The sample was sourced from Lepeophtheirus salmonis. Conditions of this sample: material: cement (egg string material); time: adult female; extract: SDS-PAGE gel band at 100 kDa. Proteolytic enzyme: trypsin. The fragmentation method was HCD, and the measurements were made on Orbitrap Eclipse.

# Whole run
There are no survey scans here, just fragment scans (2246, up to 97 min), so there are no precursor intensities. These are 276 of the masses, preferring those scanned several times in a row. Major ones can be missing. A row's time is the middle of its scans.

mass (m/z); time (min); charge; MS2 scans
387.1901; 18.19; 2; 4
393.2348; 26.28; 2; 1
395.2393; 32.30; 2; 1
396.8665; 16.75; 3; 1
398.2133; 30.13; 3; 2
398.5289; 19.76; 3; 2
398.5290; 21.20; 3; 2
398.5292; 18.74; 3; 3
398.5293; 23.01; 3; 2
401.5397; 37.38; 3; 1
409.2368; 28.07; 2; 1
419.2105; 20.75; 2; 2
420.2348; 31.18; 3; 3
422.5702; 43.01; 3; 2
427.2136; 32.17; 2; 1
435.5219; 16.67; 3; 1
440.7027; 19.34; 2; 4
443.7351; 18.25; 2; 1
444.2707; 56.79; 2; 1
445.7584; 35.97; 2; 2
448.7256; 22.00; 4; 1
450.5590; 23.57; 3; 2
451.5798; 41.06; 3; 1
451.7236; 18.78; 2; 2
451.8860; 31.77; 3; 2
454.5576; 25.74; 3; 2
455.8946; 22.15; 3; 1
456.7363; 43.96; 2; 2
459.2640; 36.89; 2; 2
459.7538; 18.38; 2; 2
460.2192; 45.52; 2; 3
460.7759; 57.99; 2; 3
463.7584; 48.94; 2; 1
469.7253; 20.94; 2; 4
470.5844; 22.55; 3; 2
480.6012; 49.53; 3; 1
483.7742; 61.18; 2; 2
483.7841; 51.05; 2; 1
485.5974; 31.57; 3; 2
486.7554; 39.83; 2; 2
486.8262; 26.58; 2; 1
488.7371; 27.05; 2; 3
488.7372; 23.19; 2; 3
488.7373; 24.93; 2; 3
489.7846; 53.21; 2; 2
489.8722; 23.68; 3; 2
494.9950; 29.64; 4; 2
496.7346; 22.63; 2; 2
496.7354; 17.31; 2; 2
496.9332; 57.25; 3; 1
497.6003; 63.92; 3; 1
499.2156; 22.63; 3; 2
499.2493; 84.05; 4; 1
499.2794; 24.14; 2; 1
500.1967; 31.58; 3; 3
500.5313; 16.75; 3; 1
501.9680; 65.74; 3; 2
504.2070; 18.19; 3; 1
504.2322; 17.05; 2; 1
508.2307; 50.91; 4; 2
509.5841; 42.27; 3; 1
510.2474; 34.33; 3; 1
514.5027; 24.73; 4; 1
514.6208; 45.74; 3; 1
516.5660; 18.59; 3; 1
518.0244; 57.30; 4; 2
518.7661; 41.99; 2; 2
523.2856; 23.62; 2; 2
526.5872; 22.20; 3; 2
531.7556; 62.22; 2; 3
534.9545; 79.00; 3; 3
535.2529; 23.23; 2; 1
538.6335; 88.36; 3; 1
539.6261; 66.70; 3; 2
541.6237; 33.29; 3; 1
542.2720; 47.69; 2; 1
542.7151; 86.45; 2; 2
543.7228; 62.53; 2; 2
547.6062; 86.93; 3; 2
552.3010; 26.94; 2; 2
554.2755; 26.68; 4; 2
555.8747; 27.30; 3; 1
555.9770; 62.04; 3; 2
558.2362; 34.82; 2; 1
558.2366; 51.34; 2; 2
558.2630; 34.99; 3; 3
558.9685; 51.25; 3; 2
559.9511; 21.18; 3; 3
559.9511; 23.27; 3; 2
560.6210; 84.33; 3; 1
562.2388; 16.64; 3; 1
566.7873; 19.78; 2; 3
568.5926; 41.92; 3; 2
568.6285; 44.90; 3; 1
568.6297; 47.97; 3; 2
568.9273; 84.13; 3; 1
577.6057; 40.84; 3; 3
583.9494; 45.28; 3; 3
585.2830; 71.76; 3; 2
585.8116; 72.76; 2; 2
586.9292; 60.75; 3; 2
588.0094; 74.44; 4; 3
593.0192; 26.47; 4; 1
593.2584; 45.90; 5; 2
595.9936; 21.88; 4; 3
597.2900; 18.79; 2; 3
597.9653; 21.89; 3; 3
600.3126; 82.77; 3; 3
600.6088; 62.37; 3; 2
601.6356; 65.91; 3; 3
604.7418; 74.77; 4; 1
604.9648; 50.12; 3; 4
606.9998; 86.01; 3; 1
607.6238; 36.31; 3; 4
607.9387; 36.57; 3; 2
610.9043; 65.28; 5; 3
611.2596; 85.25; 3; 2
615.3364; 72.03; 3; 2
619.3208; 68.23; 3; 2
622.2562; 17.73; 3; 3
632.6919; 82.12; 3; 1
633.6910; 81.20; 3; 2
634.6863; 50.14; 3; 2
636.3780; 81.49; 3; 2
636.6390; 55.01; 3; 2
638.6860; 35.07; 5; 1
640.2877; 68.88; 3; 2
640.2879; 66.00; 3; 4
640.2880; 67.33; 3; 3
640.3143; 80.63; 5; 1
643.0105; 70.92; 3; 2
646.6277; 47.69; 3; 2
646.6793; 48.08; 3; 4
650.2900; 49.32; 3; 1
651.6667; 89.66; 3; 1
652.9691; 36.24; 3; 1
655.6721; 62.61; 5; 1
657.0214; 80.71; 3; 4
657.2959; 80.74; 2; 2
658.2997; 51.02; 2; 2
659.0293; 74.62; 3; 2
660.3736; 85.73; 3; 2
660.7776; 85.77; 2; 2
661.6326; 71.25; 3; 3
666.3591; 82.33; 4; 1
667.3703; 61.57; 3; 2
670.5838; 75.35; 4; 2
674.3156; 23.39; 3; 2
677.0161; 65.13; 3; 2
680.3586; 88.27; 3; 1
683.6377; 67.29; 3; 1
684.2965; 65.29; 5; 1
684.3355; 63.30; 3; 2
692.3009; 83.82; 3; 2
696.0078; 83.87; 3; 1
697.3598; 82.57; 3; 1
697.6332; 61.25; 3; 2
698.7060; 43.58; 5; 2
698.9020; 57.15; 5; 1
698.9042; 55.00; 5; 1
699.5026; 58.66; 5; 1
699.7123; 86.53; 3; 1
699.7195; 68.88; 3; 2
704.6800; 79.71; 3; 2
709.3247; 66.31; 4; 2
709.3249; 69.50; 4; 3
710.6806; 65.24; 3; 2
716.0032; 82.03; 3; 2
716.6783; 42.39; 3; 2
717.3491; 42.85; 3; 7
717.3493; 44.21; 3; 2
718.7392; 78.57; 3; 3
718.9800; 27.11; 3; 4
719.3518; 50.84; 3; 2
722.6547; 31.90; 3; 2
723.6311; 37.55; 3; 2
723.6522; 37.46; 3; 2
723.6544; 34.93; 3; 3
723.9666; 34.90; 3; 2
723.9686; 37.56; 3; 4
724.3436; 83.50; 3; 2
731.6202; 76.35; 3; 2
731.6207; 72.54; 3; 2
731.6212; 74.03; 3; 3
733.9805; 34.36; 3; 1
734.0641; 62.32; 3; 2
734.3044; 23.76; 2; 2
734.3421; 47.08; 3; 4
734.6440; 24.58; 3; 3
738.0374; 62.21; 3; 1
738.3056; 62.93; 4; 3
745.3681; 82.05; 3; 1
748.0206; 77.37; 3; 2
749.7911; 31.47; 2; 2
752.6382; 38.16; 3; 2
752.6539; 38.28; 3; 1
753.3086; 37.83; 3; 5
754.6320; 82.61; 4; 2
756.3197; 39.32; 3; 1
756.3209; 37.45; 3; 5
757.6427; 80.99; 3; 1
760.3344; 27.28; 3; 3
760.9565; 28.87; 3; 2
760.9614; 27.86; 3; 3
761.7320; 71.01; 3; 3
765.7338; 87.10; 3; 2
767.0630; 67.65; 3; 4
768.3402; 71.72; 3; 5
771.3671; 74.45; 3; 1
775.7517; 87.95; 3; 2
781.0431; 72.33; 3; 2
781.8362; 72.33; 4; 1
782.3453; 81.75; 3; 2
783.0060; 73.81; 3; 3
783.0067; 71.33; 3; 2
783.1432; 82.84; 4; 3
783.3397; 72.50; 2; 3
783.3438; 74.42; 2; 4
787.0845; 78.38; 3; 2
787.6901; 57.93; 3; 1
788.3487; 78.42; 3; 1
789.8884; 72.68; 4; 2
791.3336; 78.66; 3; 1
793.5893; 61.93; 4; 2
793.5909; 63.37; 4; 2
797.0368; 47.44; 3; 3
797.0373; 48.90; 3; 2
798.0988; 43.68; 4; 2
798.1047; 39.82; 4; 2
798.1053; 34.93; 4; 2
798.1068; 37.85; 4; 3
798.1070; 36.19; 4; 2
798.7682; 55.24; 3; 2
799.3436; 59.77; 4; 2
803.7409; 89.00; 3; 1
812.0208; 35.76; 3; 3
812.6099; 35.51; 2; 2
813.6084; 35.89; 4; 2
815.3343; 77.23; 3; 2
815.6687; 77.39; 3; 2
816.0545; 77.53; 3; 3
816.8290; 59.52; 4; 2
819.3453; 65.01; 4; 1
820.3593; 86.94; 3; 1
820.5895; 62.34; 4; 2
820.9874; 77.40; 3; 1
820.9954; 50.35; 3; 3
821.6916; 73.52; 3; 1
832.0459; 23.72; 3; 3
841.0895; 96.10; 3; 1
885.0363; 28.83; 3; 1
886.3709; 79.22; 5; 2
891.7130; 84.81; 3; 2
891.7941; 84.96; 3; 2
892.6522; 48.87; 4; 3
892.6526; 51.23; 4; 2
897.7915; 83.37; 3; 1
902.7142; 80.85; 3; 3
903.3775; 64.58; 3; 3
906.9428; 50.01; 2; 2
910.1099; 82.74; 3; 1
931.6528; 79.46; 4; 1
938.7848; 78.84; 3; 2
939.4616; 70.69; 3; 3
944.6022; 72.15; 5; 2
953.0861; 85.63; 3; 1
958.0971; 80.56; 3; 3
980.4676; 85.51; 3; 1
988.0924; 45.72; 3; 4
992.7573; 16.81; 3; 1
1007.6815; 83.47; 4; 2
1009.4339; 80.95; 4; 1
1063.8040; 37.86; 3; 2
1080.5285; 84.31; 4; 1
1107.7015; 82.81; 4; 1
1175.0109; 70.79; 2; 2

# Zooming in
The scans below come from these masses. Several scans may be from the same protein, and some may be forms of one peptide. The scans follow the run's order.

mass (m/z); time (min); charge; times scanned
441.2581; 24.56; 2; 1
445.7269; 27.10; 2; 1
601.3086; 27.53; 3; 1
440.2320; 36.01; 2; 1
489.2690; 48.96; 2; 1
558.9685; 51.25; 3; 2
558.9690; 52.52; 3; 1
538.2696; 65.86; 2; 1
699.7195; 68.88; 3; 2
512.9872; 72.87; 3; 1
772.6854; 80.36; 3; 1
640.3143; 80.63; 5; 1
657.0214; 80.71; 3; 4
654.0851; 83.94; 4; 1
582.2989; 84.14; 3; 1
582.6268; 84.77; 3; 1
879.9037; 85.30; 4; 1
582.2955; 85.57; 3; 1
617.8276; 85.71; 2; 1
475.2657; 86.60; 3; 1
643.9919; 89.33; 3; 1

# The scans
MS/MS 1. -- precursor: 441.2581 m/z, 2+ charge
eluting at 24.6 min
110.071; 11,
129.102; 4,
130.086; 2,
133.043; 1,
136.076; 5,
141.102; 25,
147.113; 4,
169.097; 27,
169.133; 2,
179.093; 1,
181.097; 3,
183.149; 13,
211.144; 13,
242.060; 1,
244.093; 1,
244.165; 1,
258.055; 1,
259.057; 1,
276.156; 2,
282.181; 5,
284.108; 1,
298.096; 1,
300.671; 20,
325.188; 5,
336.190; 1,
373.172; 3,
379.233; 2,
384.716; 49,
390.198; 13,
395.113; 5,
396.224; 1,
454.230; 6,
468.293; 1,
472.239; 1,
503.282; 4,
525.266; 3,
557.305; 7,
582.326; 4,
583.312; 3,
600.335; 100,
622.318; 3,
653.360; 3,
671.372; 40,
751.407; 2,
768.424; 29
What each peak is: 147.113 y1 +K, 276.156 y2 +E, 390.198 y3 +N, 503.282 y4 +I, 600.335 y5 +P, 300.671 y5 2+, 671.372 y6 +A, 336.190 y6 2+, 768.424 y7 +P, 384.716 y7 2+, 211.144 b2 +LP, 282.181 b3 +A, 379.233 b4 +P, 129.102 y1-H2O, 130.086 y1-NH3, 373.172 y3-NH3, 582.326 y5-H2O, 583.312 y5-NH3, 653.360 y6-H2O, 183.149 a2, 141.102 int PA-CO, 169.097 int PA, 244.093 int NE, 325.188 int PIN, 396.224 int APIN, 454.230 int PINE, 622.318 int PAPINE
Peptide: LPAPINEK
ID confidence: confident

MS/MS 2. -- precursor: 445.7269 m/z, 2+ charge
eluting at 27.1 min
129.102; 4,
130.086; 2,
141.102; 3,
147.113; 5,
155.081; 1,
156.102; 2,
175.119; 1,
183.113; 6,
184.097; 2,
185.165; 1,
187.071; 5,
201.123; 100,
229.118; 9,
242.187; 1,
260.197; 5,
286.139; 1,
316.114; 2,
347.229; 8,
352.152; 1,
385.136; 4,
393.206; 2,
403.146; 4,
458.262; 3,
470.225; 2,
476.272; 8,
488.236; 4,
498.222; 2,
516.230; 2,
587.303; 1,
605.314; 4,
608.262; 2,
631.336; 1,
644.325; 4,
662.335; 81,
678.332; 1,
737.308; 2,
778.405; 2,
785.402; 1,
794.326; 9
What each peak is: 147.113 y1 +K, 260.197 y2 +L, 347.229 y3 +S, 476.272 y4 +E, 605.314 y5 +E, 662.335 y6 +G, 229.118 b2 +DL, 286.139 b3 +G, 129.102 y1-H2O, 130.086 y1-NH3, 242.187 y2-H2O, 458.262 y4-H2O, 587.303 y5-H2O, 644.325 y6-H2O, 201.123 a2, 187.071 int GE, 316.114 int GEE, 403.146 int GEES
Peptide: DLGEESLK
ID confidence: confident

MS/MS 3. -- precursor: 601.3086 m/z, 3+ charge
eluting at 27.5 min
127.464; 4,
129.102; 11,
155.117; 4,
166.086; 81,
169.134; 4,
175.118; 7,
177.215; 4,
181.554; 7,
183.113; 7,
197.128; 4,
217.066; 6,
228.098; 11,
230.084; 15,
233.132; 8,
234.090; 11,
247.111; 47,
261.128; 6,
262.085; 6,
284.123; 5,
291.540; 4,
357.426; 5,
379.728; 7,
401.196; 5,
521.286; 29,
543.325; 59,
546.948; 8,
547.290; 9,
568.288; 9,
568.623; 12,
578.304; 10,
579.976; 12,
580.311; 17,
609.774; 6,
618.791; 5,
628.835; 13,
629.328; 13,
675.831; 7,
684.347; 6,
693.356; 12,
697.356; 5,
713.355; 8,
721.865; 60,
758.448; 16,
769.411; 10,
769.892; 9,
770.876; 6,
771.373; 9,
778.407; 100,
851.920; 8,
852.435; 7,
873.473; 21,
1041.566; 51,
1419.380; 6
What each peak is: 175.118 y1 +R, 543.325 y5, 1041.566 y10, 521.286 y10 2+, 578.304 y11 2+ +N, 628.835 y12 2+ +T, 693.356 y13 2+ +E, 721.865 y14 2+ +G, 778.407 y15 2+ +L, 851.920 y16 2+ +M[Oxidation], 568.288 y16 3+, 247.111 b2 +VM[Oxidation], 684.347 y13-H2O 2+, 713.355 y14-NH3 2+, 769.411 y15-H2O 2+, 769.892 y15-NH3 2+, 183.113 b2-CH4SO, 579.976 prec-CH4SO 3+, 233.132 int M[Oxidation]L-CO, 261.128 int M[Oxidation]L, 568.623 y16 3+ 13C, 580.311 prec-CH4SO 3+ 13C
Peptide: VM[Oxidation]LGETNPKDSAPGTIR
ID confidence: confident

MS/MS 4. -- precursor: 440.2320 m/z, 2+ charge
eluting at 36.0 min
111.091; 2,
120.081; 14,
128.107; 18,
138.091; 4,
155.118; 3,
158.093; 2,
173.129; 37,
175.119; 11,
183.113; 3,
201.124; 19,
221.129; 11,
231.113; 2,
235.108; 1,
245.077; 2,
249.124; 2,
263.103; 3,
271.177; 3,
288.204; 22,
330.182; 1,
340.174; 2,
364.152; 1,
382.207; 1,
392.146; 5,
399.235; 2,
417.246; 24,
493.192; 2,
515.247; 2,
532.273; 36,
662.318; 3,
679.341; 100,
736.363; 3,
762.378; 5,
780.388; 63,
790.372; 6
What each peak is: 175.119 y1 +R, 288.204 y2 +I, 417.246 y3 +E, 532.273 y4 +D, 679.341 y5 +F, 340.174 y5 2+, 780.388 y6 +T, 201.124 b2 +VT, 158.093 y1-NH3, 271.177 y2-NH3, 399.235 y3-H2O, 515.247 y4-NH3, 662.318 y5-NH3, 762.378 y6-H2O, 183.113 b2-H2O, 330.182 b3-H2O, 173.129 a2, 221.129 int TF-CO, 231.113 int TF-H2O, 235.108 int FD-CO, 245.077 int DE, 249.124 int TF, 263.103 int FD, 364.152 int TFD, 392.146 int FDE, 493.192 int TFDE, 120.081 imm(F)
Peptide: VTFDEIR
ID confidence: confident

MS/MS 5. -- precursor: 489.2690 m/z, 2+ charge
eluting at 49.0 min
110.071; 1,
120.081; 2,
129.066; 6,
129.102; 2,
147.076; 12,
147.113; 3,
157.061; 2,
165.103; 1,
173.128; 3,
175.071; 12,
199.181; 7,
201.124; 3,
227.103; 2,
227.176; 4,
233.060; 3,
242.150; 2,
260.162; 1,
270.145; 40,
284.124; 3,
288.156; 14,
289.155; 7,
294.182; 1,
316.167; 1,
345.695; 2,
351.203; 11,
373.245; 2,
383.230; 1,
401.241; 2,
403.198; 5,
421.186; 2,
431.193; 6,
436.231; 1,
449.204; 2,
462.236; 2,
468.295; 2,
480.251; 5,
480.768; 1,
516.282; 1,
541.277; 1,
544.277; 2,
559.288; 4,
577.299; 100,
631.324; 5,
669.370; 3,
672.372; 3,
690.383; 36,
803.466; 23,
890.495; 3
What each peak is: 147.113 y1 +K, 294.182 y2 +F, 351.203 y3 +G, 480.251 y4 +E, 577.299 y5 +P, 289.155 y5 2+, 690.383 y6 +L, 345.695 y6 2+, 803.466 y7 +L, 890.495 y8 +S, 175.071 b2 +SS, 288.156 b3 +L, 401.241 b4 +L, 129.102 y1-H2O, 462.236 y4-H2O, 559.288 y5-H2O, 672.372 y6-H2O, 157.061 b2-H2O, 270.145 b3-H2O, 383.230 b4-H2O, 147.076 a2, 260.162 a3, 373.245 a4, 173.128 int SL-CO, 199.181 int LL-CO, 201.124 int SL, 227.103 int PE, 227.176 int LL, 284.124 int PEG, 431.193 int PEGF, 120.081 imm(F)
Peptide: SSLLPEGFK
ID confidence: confident

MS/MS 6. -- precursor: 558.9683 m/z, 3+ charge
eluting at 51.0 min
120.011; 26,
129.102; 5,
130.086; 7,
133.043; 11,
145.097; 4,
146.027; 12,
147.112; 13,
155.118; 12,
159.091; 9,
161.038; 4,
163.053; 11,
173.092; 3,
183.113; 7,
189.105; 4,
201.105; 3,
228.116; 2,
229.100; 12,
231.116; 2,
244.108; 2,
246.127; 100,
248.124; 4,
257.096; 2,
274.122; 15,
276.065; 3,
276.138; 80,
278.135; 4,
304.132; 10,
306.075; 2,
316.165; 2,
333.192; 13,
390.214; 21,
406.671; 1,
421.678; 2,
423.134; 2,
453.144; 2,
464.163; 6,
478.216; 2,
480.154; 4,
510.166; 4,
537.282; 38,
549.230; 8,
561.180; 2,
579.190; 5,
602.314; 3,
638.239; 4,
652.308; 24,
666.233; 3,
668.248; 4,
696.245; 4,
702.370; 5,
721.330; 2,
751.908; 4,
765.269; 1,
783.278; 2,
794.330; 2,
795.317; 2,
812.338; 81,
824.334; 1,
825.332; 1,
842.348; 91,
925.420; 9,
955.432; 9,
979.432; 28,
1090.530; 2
What each peak is: 147.112 y1 +K, 189.105 y3 2+ +ET, 1090.530 y9, 602.314 y10 2+ +L, 702.370 y12 2+ +SL, 751.908 y13 2+ +V, 173.092 b2 +TA, 129.102 y1-H2O, 130.086 y1-NH3, 145.097 a2
Peptide: TAVSLLNDLQKDETK
ID confidence: fairly confident

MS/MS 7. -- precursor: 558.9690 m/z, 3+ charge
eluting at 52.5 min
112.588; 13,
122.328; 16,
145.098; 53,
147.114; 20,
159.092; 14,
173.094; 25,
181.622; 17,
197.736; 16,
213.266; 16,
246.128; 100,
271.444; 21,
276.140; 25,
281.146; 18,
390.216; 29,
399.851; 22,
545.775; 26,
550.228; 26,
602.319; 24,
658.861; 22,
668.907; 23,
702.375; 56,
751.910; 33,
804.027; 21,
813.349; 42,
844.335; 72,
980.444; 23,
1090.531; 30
Same precursor as scan 6, but 2 min later. The peaks in common include that scan's b2, y1, y9, y10 2+, y12 2+ and y13 2+.
What each peak is: 147.114 y1 +K, 1090.531 y9, 545.775 y9 2+, 602.319 y10 2+ +L, 658.861 y11 2+ +L, 702.375 y12 2+ +S, 751.910 y13 2+ +V, 173.094 b2 +TA, 145.098 a2
Peptide: TAVSLLNDLQKDETK
ID confidence: fairly confident

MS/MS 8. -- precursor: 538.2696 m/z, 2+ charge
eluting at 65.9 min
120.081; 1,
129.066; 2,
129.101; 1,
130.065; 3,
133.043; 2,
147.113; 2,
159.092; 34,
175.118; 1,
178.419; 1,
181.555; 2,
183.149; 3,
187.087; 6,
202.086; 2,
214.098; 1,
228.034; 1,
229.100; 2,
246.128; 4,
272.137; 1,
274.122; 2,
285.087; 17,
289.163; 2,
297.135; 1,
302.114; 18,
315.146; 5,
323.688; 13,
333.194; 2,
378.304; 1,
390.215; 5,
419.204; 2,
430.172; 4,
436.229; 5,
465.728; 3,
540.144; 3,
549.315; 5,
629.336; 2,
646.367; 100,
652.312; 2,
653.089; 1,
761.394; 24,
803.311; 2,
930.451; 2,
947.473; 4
What each peak is: 175.118 y1 +R, 289.163 y2 +N, 436.229 y3 +F, 549.315 y4 +L, 646.367 y5 +P, 323.688 y5 2+, 761.394 y6 +D, 947.473 y7 +W, 129.066 b2 +GA, 315.146 b3 +W, 430.172 b4 +D, 272.137 y2-NH3, 419.204 y3-NH3, 629.336 y5-NH3, 930.451 y7-NH3, 465.728 y7-NH3 2+, 297.135 b3-H2O, 302.114 int WD, 120.081 imm(F), 159.092 imm(W)
Peptide: GAWDPLFNR
ID confidence: confident

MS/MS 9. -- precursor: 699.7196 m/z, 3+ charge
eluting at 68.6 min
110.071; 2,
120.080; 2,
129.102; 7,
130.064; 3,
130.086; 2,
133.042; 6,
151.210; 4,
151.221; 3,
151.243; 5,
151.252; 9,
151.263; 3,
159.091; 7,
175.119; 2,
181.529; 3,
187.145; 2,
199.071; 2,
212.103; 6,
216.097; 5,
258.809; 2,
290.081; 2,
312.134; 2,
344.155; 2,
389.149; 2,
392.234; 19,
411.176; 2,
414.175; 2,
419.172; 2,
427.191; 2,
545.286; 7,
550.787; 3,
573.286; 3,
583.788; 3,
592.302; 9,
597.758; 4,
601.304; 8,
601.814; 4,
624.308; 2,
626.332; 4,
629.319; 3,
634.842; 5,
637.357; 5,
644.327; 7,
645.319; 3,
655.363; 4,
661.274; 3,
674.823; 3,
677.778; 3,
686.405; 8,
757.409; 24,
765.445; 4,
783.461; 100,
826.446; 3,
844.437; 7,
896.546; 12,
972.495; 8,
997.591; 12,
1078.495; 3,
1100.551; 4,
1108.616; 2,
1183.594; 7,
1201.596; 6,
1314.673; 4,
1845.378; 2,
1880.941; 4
What each peak is: 187.145 y3 2+ +LLK, 686.405 y6 +PES, 783.461 y7 +P, 392.234 y7 2+, 896.546 y8 +L, 997.591 y9 +T, 573.286 b5, 644.327 b6 +A, 757.409 b7 +I, 844.437 b8 +S, 972.495 b9 +Q, 1100.551 b10 +Q, 550.787 b10 2+, 1201.596 b11 +T, 601.304 b11 2+, 1314.673 b12 +L, 129.102 y1-H2O, 130.086 y1-NH3, 765.445 y7-H2O, 1108.616 y10-NH3, 1183.594 b11-H2O, 592.302 b11-H2O 2+, 216.097 int SQ, 344.155 int SQQ, 637.357 int PPESLL
Peptide: KSIEDAISQQTLPPESLLK
ID confidence: confident

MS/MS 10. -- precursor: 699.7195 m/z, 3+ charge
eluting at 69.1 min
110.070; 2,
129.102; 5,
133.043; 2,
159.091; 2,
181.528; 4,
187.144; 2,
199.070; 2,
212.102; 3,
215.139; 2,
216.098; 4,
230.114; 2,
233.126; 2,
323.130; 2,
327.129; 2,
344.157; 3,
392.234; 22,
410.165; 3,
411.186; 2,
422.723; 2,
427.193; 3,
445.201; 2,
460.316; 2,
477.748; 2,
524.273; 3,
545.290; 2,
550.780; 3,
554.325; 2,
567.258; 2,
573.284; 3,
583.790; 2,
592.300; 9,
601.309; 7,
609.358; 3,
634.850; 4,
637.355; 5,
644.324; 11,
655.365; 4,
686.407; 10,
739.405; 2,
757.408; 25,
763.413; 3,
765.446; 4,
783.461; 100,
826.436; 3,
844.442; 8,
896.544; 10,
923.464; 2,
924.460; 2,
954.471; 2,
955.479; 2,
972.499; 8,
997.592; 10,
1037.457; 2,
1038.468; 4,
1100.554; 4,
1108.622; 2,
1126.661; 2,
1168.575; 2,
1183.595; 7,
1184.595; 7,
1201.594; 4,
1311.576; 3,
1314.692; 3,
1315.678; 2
The same precursor as scan 9. Shared peaks include that scan's b11 2+, b12, y3 2+, y6, y7, y7 2+, y8 and y9.
What each peak is: 187.144 y3 2+ +LLK, 460.316 y4 +S, 686.407 y6 +PE, 783.461 y7 +P, 392.234 y7 2+, 896.544 y8 +L, 997.592 y9 +T, 573.284 b5, 644.324 b6 +A, 757.408 b7 +I, 844.442 b8 +S, 422.723 b8 2+, 972.499 b9 +Q, 1100.554 b10 +Q, 550.780 b10 2+, 1201.594 b11 +T, 601.309 b11 2+, 1314.692 b12 +L, 129.102 y1-H2O, 765.446 y7-H2O, 1108.622 y10-NH3, 554.325 y10-H2O 2+, 739.405 b7-H2O, 826.436 b8-H2O, 955.479 b9-NH3, 477.748 b9-H2O 2+, 1183.595 b11-H2O, 1184.595 b11-NH3, 592.300 b11-H2O 2+, 545.290 a5, 212.102 int QT-H2O, 215.139 int TL, 216.098 int SQ, 230.114 int QT, 344.157 int SQQ, 411.186 int PPES, 445.201 int SQQT, 524.273 int PPESL, 637.355 int PPESLL
Peptide: KSIEDAISQQTLPPESLLK
ID confidence: confident

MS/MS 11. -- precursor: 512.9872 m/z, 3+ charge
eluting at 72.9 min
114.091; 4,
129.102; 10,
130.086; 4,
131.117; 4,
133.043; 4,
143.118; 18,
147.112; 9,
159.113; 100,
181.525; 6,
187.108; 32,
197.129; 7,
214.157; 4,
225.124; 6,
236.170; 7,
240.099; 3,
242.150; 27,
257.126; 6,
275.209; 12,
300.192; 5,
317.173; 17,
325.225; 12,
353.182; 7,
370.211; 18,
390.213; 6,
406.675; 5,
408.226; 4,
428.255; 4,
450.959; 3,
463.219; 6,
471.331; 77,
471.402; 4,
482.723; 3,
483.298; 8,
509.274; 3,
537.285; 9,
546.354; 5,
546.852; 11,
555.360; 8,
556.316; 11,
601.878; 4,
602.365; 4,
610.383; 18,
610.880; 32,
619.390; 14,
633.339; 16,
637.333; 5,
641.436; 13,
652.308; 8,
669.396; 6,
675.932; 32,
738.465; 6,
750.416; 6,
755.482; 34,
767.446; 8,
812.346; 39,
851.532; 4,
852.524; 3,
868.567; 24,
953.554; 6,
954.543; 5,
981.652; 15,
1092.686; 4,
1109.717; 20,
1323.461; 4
What each peak is: 147.112 y1 +K, 275.209 y2 +K, 471.331 y4 +PV, 236.170 y4 2+, 641.436 y6 +GI, 755.482 y7 +N, 868.567 y8 +L, 981.652 y9 +I, 1109.717 y10 +Q, 555.360 y10 2+, 619.390 y11 2+ +Q, 675.932 y12 2+ +I, 450.959 y12 3+, 187.108 b2 +SV, 300.192 b3 +I, 428.255 b4 +Q, 556.316 b5 +Q, 669.396 b6 +I, 953.554 b9 +LNG, 129.102 y1-H2O, 130.086 y1-NH3, 738.465 y7-NH3, 851.532 y8-NH3, 1092.686 y10-NH3, 546.852 y10-NH3 2+, 610.880 y11-NH3 2+, 159.113 a2, 197.129 int PV, 214.157 int IQ-CO, 242.150 int IQ, 257.126 int QQ, 325.225 int PVK, 370.211 int IQQ, 483.298 int IQQI
Peptide: SVIQQILNGIPVKK
ID confidence: confident

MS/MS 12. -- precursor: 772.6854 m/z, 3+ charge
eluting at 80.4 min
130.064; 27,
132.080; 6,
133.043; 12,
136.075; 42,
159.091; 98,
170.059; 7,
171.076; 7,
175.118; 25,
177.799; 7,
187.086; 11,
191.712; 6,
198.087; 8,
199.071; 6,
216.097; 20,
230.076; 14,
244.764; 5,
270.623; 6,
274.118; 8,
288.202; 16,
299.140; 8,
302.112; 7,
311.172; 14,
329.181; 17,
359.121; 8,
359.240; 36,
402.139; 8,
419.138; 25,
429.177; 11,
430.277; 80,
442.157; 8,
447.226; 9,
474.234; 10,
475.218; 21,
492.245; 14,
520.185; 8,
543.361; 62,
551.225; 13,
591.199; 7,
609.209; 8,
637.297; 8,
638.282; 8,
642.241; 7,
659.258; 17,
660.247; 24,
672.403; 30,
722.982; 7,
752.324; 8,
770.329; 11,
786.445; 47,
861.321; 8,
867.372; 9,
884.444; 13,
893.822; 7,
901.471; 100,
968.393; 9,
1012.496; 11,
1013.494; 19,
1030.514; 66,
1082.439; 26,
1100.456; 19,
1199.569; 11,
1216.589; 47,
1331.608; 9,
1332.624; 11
What each peak is: 175.118 y1 +R, 288.202 y2 +L, 359.240 y3 +A, 430.277 y4 +A, 543.361 y5 +I, 672.403 y6 +E, 786.445 y7 +N, 901.471 y8 +D, 1030.514 y9 +E, 1216.589 y10 +W, 1331.608 y11 +D, 216.097 b2 +QS, 329.181 b3 +I, 492.245 b4 +Y, 770.329 b6 +YD, 1100.456 b9 +NTD, 884.444 y8-NH3, 1012.496 y9-H2O, 1013.494 y9-NH3, 1199.569 y10-NH3, 198.087 b2-H2O, 199.071 b2-NH3, 311.172 b3-H2O, 474.234 b4-H2O, 475.218 b4-NH3, 637.297 b5-H2O, 638.282 b5-NH3, 752.324 b6-H2O, 968.393 b8-NH3, 1082.439 b9-H2O, 230.076 int DN, 274.118 int DW-CO, 302.112 int DW, 359.121 int EDN, 442.157 int YYD, 136.075 imm(Y), 159.091 imm(W)
Peptide: QSIYYDNTDWEDNEIAALR
ID confidence: confident

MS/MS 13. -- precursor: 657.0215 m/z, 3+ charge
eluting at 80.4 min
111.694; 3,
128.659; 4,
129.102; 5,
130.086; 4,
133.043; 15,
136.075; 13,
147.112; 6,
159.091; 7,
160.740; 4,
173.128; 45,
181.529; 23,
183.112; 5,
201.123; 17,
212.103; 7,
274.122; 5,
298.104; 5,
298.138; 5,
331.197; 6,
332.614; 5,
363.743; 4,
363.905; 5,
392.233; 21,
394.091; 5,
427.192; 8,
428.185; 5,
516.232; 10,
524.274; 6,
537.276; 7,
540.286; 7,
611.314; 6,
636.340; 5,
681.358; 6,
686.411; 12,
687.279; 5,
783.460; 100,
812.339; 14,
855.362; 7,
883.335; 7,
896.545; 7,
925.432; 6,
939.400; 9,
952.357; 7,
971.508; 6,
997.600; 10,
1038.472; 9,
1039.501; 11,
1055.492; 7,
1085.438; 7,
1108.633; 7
Against scan 10, this peptide measures about 128.09 Da lighter. Shared peaks include that scan's y6, y7, y7 2+, y8 and y9. Moved by the same mass: scan 10's b6 to 516.232 (b5 here).
What each peak is: 147.112 y1 +K, 686.411 y6, 783.460 y7 +P, 392.233 y7 2+, 896.545 y8 +L, 997.600 y9 +T, 201.123 b2 +SI, 516.232 b5 +EDA, 129.102 y1-H2O, 130.086 y1-NH3, 1108.633 y10-NH3, 183.112 b2-H2O, 611.314 b6-H2O, 1055.492 b10-H2O, 173.128 a2, 524.274 int PPESL
Peptide: SIEDAISQQTLPPESLLK
ID confidence: fairly confident

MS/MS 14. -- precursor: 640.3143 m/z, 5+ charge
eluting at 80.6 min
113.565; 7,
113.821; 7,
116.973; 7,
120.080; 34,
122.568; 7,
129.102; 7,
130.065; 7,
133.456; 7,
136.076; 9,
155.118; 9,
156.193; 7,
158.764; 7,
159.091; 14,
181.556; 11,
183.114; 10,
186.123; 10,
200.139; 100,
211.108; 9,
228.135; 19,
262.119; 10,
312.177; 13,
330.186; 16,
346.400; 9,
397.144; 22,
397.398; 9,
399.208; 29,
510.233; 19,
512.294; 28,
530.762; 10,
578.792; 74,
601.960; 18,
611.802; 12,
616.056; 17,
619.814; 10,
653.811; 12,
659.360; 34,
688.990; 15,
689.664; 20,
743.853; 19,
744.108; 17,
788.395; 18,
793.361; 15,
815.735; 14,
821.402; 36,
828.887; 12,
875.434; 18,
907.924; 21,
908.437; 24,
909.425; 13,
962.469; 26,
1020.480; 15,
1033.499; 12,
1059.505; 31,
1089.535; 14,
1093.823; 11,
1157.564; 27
What each peak is: 312.177 y2 +HR, 399.208 y3 +S, 512.294 y4 +L, 659.360 y5 +F, 330.186 y5 2+, 788.395 y6 +E, 875.434 y7 +S, 962.469 y8 +S, 1059.505 y9 +P, 578.792 y10 2+ +P, 828.887 y15 2+, 601.960 y16 3+ +F, 688.990 y18 3+ +NF, 1089.535 y19 2+ +I, 228.135 b2 +NL, 1020.480 b9, 211.108 b2-NH3, 200.139 a2, 186.123 int GK, 262.119 int NF, 397.144 int DSGH, 120.080 imm(F), 159.091 imm(W)
Peptide: NLDSGHLPWINFFGKGEEPPSSEFLSHR
ID confidence: confident

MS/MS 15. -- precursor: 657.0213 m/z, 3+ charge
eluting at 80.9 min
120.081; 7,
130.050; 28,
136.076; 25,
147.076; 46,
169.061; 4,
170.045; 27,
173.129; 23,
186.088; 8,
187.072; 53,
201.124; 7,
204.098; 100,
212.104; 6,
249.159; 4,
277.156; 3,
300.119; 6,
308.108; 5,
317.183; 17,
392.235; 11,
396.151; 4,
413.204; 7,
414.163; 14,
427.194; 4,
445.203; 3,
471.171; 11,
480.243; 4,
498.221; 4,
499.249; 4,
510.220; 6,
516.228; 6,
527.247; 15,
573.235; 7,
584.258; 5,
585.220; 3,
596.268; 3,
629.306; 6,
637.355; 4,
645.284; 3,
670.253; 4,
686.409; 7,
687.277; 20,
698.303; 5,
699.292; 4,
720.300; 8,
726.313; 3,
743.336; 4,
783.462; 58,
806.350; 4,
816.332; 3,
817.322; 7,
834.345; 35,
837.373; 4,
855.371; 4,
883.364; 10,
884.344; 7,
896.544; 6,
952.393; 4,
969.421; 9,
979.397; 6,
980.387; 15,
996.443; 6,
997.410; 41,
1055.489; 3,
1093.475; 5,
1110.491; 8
The same precursor as scan 13. The peaks in common include that scan's b2, b5, y6, y7, y7 2+ and y8.
What each peak is: 686.409 y6, 783.462 y7 +P, 392.235 y7 2+, 896.544 y8 +L, 201.124 b2 +SI, 516.228 b5 +EDA, 498.221 b5-H2O, 173.129 a2
Peptide: SIEDAISQQTLPPESLLK
ID confidence: fairly confident

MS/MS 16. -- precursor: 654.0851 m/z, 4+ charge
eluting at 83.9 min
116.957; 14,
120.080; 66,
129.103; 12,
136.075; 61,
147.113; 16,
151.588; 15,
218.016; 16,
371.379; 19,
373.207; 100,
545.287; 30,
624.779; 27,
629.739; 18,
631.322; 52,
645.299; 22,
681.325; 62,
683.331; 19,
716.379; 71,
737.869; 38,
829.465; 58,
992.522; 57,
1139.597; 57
What each peak is: 147.113 y1 +K, 373.207 y3 +PE, 716.379 y6 +ETL, 829.465 y7 +I, 992.522 y8 +Y, 1139.597 y9 +F, 624.779 b12 2+, 681.325 b13 2+ +I, 737.869 b14 2+ +L, 129.103 y1-H2O, 120.080 imm(F), 136.075 imm(Y)
Peptide: GSTFRPGSQSENILFYIETLPEK
ID confidence: fairly confident

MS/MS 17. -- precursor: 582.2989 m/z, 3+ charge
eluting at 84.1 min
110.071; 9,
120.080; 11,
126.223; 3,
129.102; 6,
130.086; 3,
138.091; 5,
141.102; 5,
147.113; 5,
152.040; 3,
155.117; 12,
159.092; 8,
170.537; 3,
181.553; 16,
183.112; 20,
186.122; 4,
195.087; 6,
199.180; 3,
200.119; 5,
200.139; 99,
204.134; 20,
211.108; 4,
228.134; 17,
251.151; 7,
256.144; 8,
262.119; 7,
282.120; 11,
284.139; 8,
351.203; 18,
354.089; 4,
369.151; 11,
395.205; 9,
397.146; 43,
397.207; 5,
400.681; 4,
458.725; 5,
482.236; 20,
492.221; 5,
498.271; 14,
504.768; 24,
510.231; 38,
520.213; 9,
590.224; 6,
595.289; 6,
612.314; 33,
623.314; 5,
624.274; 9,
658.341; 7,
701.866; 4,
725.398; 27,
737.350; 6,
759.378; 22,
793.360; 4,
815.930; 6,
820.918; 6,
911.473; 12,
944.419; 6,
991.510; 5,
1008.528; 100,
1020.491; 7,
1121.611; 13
What each peak is: 147.113 y1 +K, 204.134 y2 +G, 351.203 y3 +F, 498.271 y4 +F, 612.314 y5 +N, 725.398 y6 +I, 911.473 y7 +W, 1008.528 y8 +P, 504.768 y8 2+, 1121.611 y9 +L, 701.866 y12 2+ +SGH, 759.378 y13 2+ +D, 228.134 b2 +NL, 624.274 b6, 737.350 b7 +L, 1020.491 b9 +PW, 129.102 y1-H2O, 130.086 y1-NH3, 186.122 y2-H2O, 595.289 y5-NH3, 991.510 y8-NH3, 211.108 b2-NH3, 200.139 a2, 195.087 int GH, 251.151 int HL, 256.144 int PW-CO, 262.119 int NF, 282.120 int SGH, 284.139 int PW, 395.205 int SGHL, 397.146 int DSGH, 110.071 imm(H), 120.080 imm(F), 159.092 imm(W)
Peptide: NLDSGHLPWINFFGK
ID confidence: confident

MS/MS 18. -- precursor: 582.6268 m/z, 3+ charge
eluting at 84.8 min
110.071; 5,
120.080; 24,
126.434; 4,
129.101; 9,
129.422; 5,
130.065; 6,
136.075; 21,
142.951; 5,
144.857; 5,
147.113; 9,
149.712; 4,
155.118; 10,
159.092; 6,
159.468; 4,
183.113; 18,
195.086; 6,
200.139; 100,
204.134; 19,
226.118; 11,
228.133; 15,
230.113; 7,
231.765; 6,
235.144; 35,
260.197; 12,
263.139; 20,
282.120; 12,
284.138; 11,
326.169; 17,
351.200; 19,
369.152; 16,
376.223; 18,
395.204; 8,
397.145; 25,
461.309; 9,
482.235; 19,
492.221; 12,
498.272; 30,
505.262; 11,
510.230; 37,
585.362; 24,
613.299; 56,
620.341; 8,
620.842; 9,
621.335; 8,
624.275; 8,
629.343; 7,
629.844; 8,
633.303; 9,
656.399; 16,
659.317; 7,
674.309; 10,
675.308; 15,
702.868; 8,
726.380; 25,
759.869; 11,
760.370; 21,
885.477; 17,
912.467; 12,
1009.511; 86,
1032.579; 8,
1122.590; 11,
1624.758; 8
Relative to scan 17, the neutral mass is about 0.98 Da heavier. The peaks in common include scan 17's b2, b6, y1, y2, y3 and y4. Shifted by that mass, divided by the ion's charge: scan 17's y5 to 613.299, y6 to 726.380, y7 to 912.467, y8 to 1009.511, y8 2+ to 505.262.
What each peak is: 147.113 y1 +K, 204.134 y2 +G, 351.200 y3 +F, 498.272 y4 +F, 613.299 y5 +N[Deamidated], 726.380 y6 +I, 912.467 y7 +W, 1009.511 y8 +P, 505.262 y8 2+, 1122.590 y9 +L, 759.869 y13 2+, 228.133 b2 +NL, 624.275 b6, 129.101 y1-H2O, 200.139 a2, 195.086 int GH, 282.120 int SGH, 284.138 int PW, 395.204 int SGHL, 397.145 int DSGH, 659.317 int PWIN[Deamidated]F, 110.071 imm(H), 120.080 imm(F), 159.092 imm(W), 760.370 y13 2+ 13C
Peptide: NLDSGHLPWIN[Deamidated]FFGK
ID confidence: confident

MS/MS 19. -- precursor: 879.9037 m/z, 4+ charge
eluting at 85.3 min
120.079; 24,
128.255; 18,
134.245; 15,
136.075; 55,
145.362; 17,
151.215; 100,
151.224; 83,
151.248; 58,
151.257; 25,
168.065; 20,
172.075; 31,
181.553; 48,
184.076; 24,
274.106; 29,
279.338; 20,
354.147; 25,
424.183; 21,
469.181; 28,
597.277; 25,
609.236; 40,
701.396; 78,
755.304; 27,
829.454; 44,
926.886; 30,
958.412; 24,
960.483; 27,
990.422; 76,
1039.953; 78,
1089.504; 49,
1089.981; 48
What each peak is: 701.396 y6, 829.454 y7 +Q, 960.483 y8 +M, 990.422 b19 2+, 1039.953 b20 2+ +V, 1089.504 b21 2+ +V, 958.412 b27 3+, 120.079 imm(F), 136.075 imm(Y)
Peptide: DGDFLTEVHHINGDGEDAGVVYSEMQGIENLR
ID confidence: tentative

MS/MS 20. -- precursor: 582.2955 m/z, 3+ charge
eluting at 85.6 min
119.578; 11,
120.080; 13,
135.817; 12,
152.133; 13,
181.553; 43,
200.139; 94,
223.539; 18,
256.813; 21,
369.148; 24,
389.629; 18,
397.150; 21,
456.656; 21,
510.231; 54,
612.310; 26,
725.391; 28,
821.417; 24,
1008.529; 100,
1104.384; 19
The same precursor as scan 17. The peaks in common include that scan's y5, y6 and y8.
What each peak is: 612.310 y5, 725.391 y6 +I, 1008.529 y8 +PW, 200.139 a2, 120.080 imm(F)
Peptide: NLDSGHLPWINFFGK
ID confidence: tentative

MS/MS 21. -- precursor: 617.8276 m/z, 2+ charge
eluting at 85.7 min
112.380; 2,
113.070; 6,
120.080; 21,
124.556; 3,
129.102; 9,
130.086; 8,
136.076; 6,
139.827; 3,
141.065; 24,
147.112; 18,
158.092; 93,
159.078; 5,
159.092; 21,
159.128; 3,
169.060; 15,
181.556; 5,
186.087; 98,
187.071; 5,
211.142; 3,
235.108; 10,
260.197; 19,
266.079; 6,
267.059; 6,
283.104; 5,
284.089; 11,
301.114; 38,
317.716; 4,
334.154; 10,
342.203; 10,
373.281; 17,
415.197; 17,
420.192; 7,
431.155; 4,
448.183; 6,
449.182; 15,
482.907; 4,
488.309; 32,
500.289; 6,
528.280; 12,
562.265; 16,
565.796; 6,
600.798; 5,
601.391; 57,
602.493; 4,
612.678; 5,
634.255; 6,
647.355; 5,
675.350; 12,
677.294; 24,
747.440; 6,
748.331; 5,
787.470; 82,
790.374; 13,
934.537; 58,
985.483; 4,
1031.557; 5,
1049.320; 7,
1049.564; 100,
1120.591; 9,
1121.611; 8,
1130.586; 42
What each peak is: 147.112 y1 +K, 260.197 y2 +I, 373.281 y3 +I, 488.309 y4 +D, 601.391 y5 +I, 787.470 y6 +W, 934.537 y7 +F, 1049.564 y8 +D, 1120.591 y9 +A, 186.087 b2 +NA, 301.114 b3 +D, 448.183 b4 +F, 634.255 b5 +W, 129.102 y1-H2O, 130.086 y1-NH3, 1031.557 y8-H2O, 169.060 b2-NH3, 283.104 b3-H2O, 284.089 b3-NH3, 431.155 b4-NH3, 158.092 a2, 187.071 int AD, 334.154 int FW, 342.203 int IDI, 415.197 int WID, 449.182 int DFW, 528.280 int WIDI, 562.265 int DFWI, 120.080 imm(F), 159.092 imm(W)
Peptide: NADFWIDIIK
ID confidence: confident

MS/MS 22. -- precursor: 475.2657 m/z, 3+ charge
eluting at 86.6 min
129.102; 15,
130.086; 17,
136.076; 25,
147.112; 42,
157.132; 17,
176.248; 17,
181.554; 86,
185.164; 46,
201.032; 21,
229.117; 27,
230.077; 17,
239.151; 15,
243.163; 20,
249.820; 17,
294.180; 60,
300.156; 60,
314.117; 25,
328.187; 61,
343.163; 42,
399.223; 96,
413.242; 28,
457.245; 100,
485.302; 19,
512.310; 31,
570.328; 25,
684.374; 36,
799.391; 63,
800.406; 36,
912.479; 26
What each peak is: 147.112 y1 +K, 294.180 y2 +F, 457.245 y3 +Y, 570.328 y4 +I, 684.374 y5 +N, 799.391 y6 +D, 912.479 y7 +L, 328.187 b3 +VLD, 399.223 b4 +A, 512.310 b5 +I, 129.102 y1-H2O, 130.086 y1-NH3, 185.164 a2, 229.117 int LD, 230.077 int DN, 300.156 int LDA, 343.163 int LDN, 413.242 int LDAI, 136.076 imm(Y)
Peptide: VLDAILDNIYFK
ID confidence: confident

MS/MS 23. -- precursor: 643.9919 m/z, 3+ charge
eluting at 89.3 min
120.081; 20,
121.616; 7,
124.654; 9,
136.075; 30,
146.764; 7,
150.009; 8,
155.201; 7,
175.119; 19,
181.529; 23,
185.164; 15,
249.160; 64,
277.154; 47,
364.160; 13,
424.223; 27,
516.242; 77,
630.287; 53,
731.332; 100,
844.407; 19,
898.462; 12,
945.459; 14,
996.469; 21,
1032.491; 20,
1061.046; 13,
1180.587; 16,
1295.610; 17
What each peak is: 175.119 y1 +R, 516.242 y4 +PED, 630.287 y5 +N, 731.332 y6 +T, 844.407 y7 +I, 945.459 y8 +T, 1032.491 y9 +S, 277.154 b2 +IY, 424.223 b3 +F, 898.462 b7, 249.160 a2, 120.081 imm(F), 136.075 imm(Y)
Peptide: IYFVIDFSTITNPEDR
ID confidence: confident

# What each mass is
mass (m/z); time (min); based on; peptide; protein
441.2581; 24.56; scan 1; LPAPINEK; Uncharacterized protein C05D11.1like [Bombus terrestris] (A0A0K2TJ68)
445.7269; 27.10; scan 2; DLGEESLK; Uncharacterized protein C05D11.1like [Bombus terrestris] (A0A0K2TJ68)
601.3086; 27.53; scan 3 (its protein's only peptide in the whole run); VM[Oxidation]LGETNPKDSAPGTIR; Nucleoside diphosphate kinase (A0A7R8GZV0) (rests on one peptide)
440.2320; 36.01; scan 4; VTFDEIR; Uncharacterized protein C05D11.1like [Bombus terrestris] (A0A0K2TJ68)
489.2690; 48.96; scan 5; SSLLPEGFK; Uncharacterized protein C05D11.1like [Bombus terrestris] (A0A0K2TJ68)
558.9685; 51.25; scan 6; TAVSLLNDLQKDETK; Uncharacterized protein C05D11.1like [Bombus terrestris] (A0A0K2TJ68)
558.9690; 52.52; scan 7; TAVSLLNDLQKDETK; Uncharacterized protein C05D11.1like [Bombus terrestris] (A0A0K2TJ68)
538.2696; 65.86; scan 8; GAWDPLFNR; Uncharacterized protein C05D11.1like [Bombus terrestris] (A0A0K2TJ68)
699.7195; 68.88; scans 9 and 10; KSIEDAISQQTLPPESLLK; Uncharacterized protein C05D11.1like [Bombus terrestris] (A0A0K2TJ68)
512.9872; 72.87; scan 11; SVIQQILNGIPVKK; Uncharacterized protein C05D11.1like [Bombus terrestris] (A0A0K2TJ68)
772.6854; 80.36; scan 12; QSIYYDNTDWEDNEIAALR; Uncharacterized protein C05D11.1like [Bombus terrestris] (A0A0K2TJ68)
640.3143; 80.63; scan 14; NLDSGHLPWINFFGKGEEPPSSEFLSHR; Uncharacterized protein C05D11.1like [Bombus terrestris] (A0A0K2TJ68)
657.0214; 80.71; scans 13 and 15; SIEDAISQQTLPPESLLK; Uncharacterized protein C05D11.1like [Bombus terrestris] (A0A0K2TJ68)
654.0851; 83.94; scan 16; GSTFRPGSQSENILFYIETLPEK; Uncharacterized protein C05D11.1like [Bombus terrestris] (A0A0K2TJ68)
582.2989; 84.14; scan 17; NLDSGHLPWINFFGK; Uncharacterized protein C05D11.1like [Bombus terrestris] (A0A0K2TJ68)
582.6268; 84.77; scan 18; NLDSGHLPWIN[Deamidated]FFGK; Uncharacterized protein C05D11.1like [Bombus terrestris] (A0A0K2TJ68)
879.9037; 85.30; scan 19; DGDFLTEVHHINGDGEDAGVVYSEMQGIENLR (uncertain); Uncharacterized protein C05D11.1like [Bombus terrestris] (A0A0K2TJ68), if the peptide is right
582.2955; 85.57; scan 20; NLDSGHLPWINFFGK (uncertain); Uncharacterized protein C05D11.1like [Bombus terrestris] (A0A0K2TJ68), if the peptide is right
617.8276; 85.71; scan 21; NADFWIDIIK; Uncharacterized protein C05D11.1like [Bombus terrestris] (A0A0K2TJ68)
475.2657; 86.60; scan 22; VLDAILDNIYFK; Uncharacterized protein C05D11.1like [Bombus terrestris] (A0A0K2TJ68)
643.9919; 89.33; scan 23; IYFVIDFSTITNPEDR; Uncharacterized protein C05D11.1like [Bombus terrestris] (A0A0K2TJ68)

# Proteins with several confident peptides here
- Scans 1, 2, 4, 5, 6, 7, 8, 9, 10, 11, 12, 13, 14, 15, 16, 17, 18, 21, 22 and 23: 16 peptides of Uncharacterized protein C05D11.1like [Bombus terrestris] (A0A0K2TJ68). These scans cover residues 311-318, 465-474, 510-517, 521-539, 588-603, 650-672, 696-709, 715-726, 742-756, 785-812, 845-863, 904-912, 964-972 and 981-987 of its 1041 residues. Scans 19 and 20 may belong here too.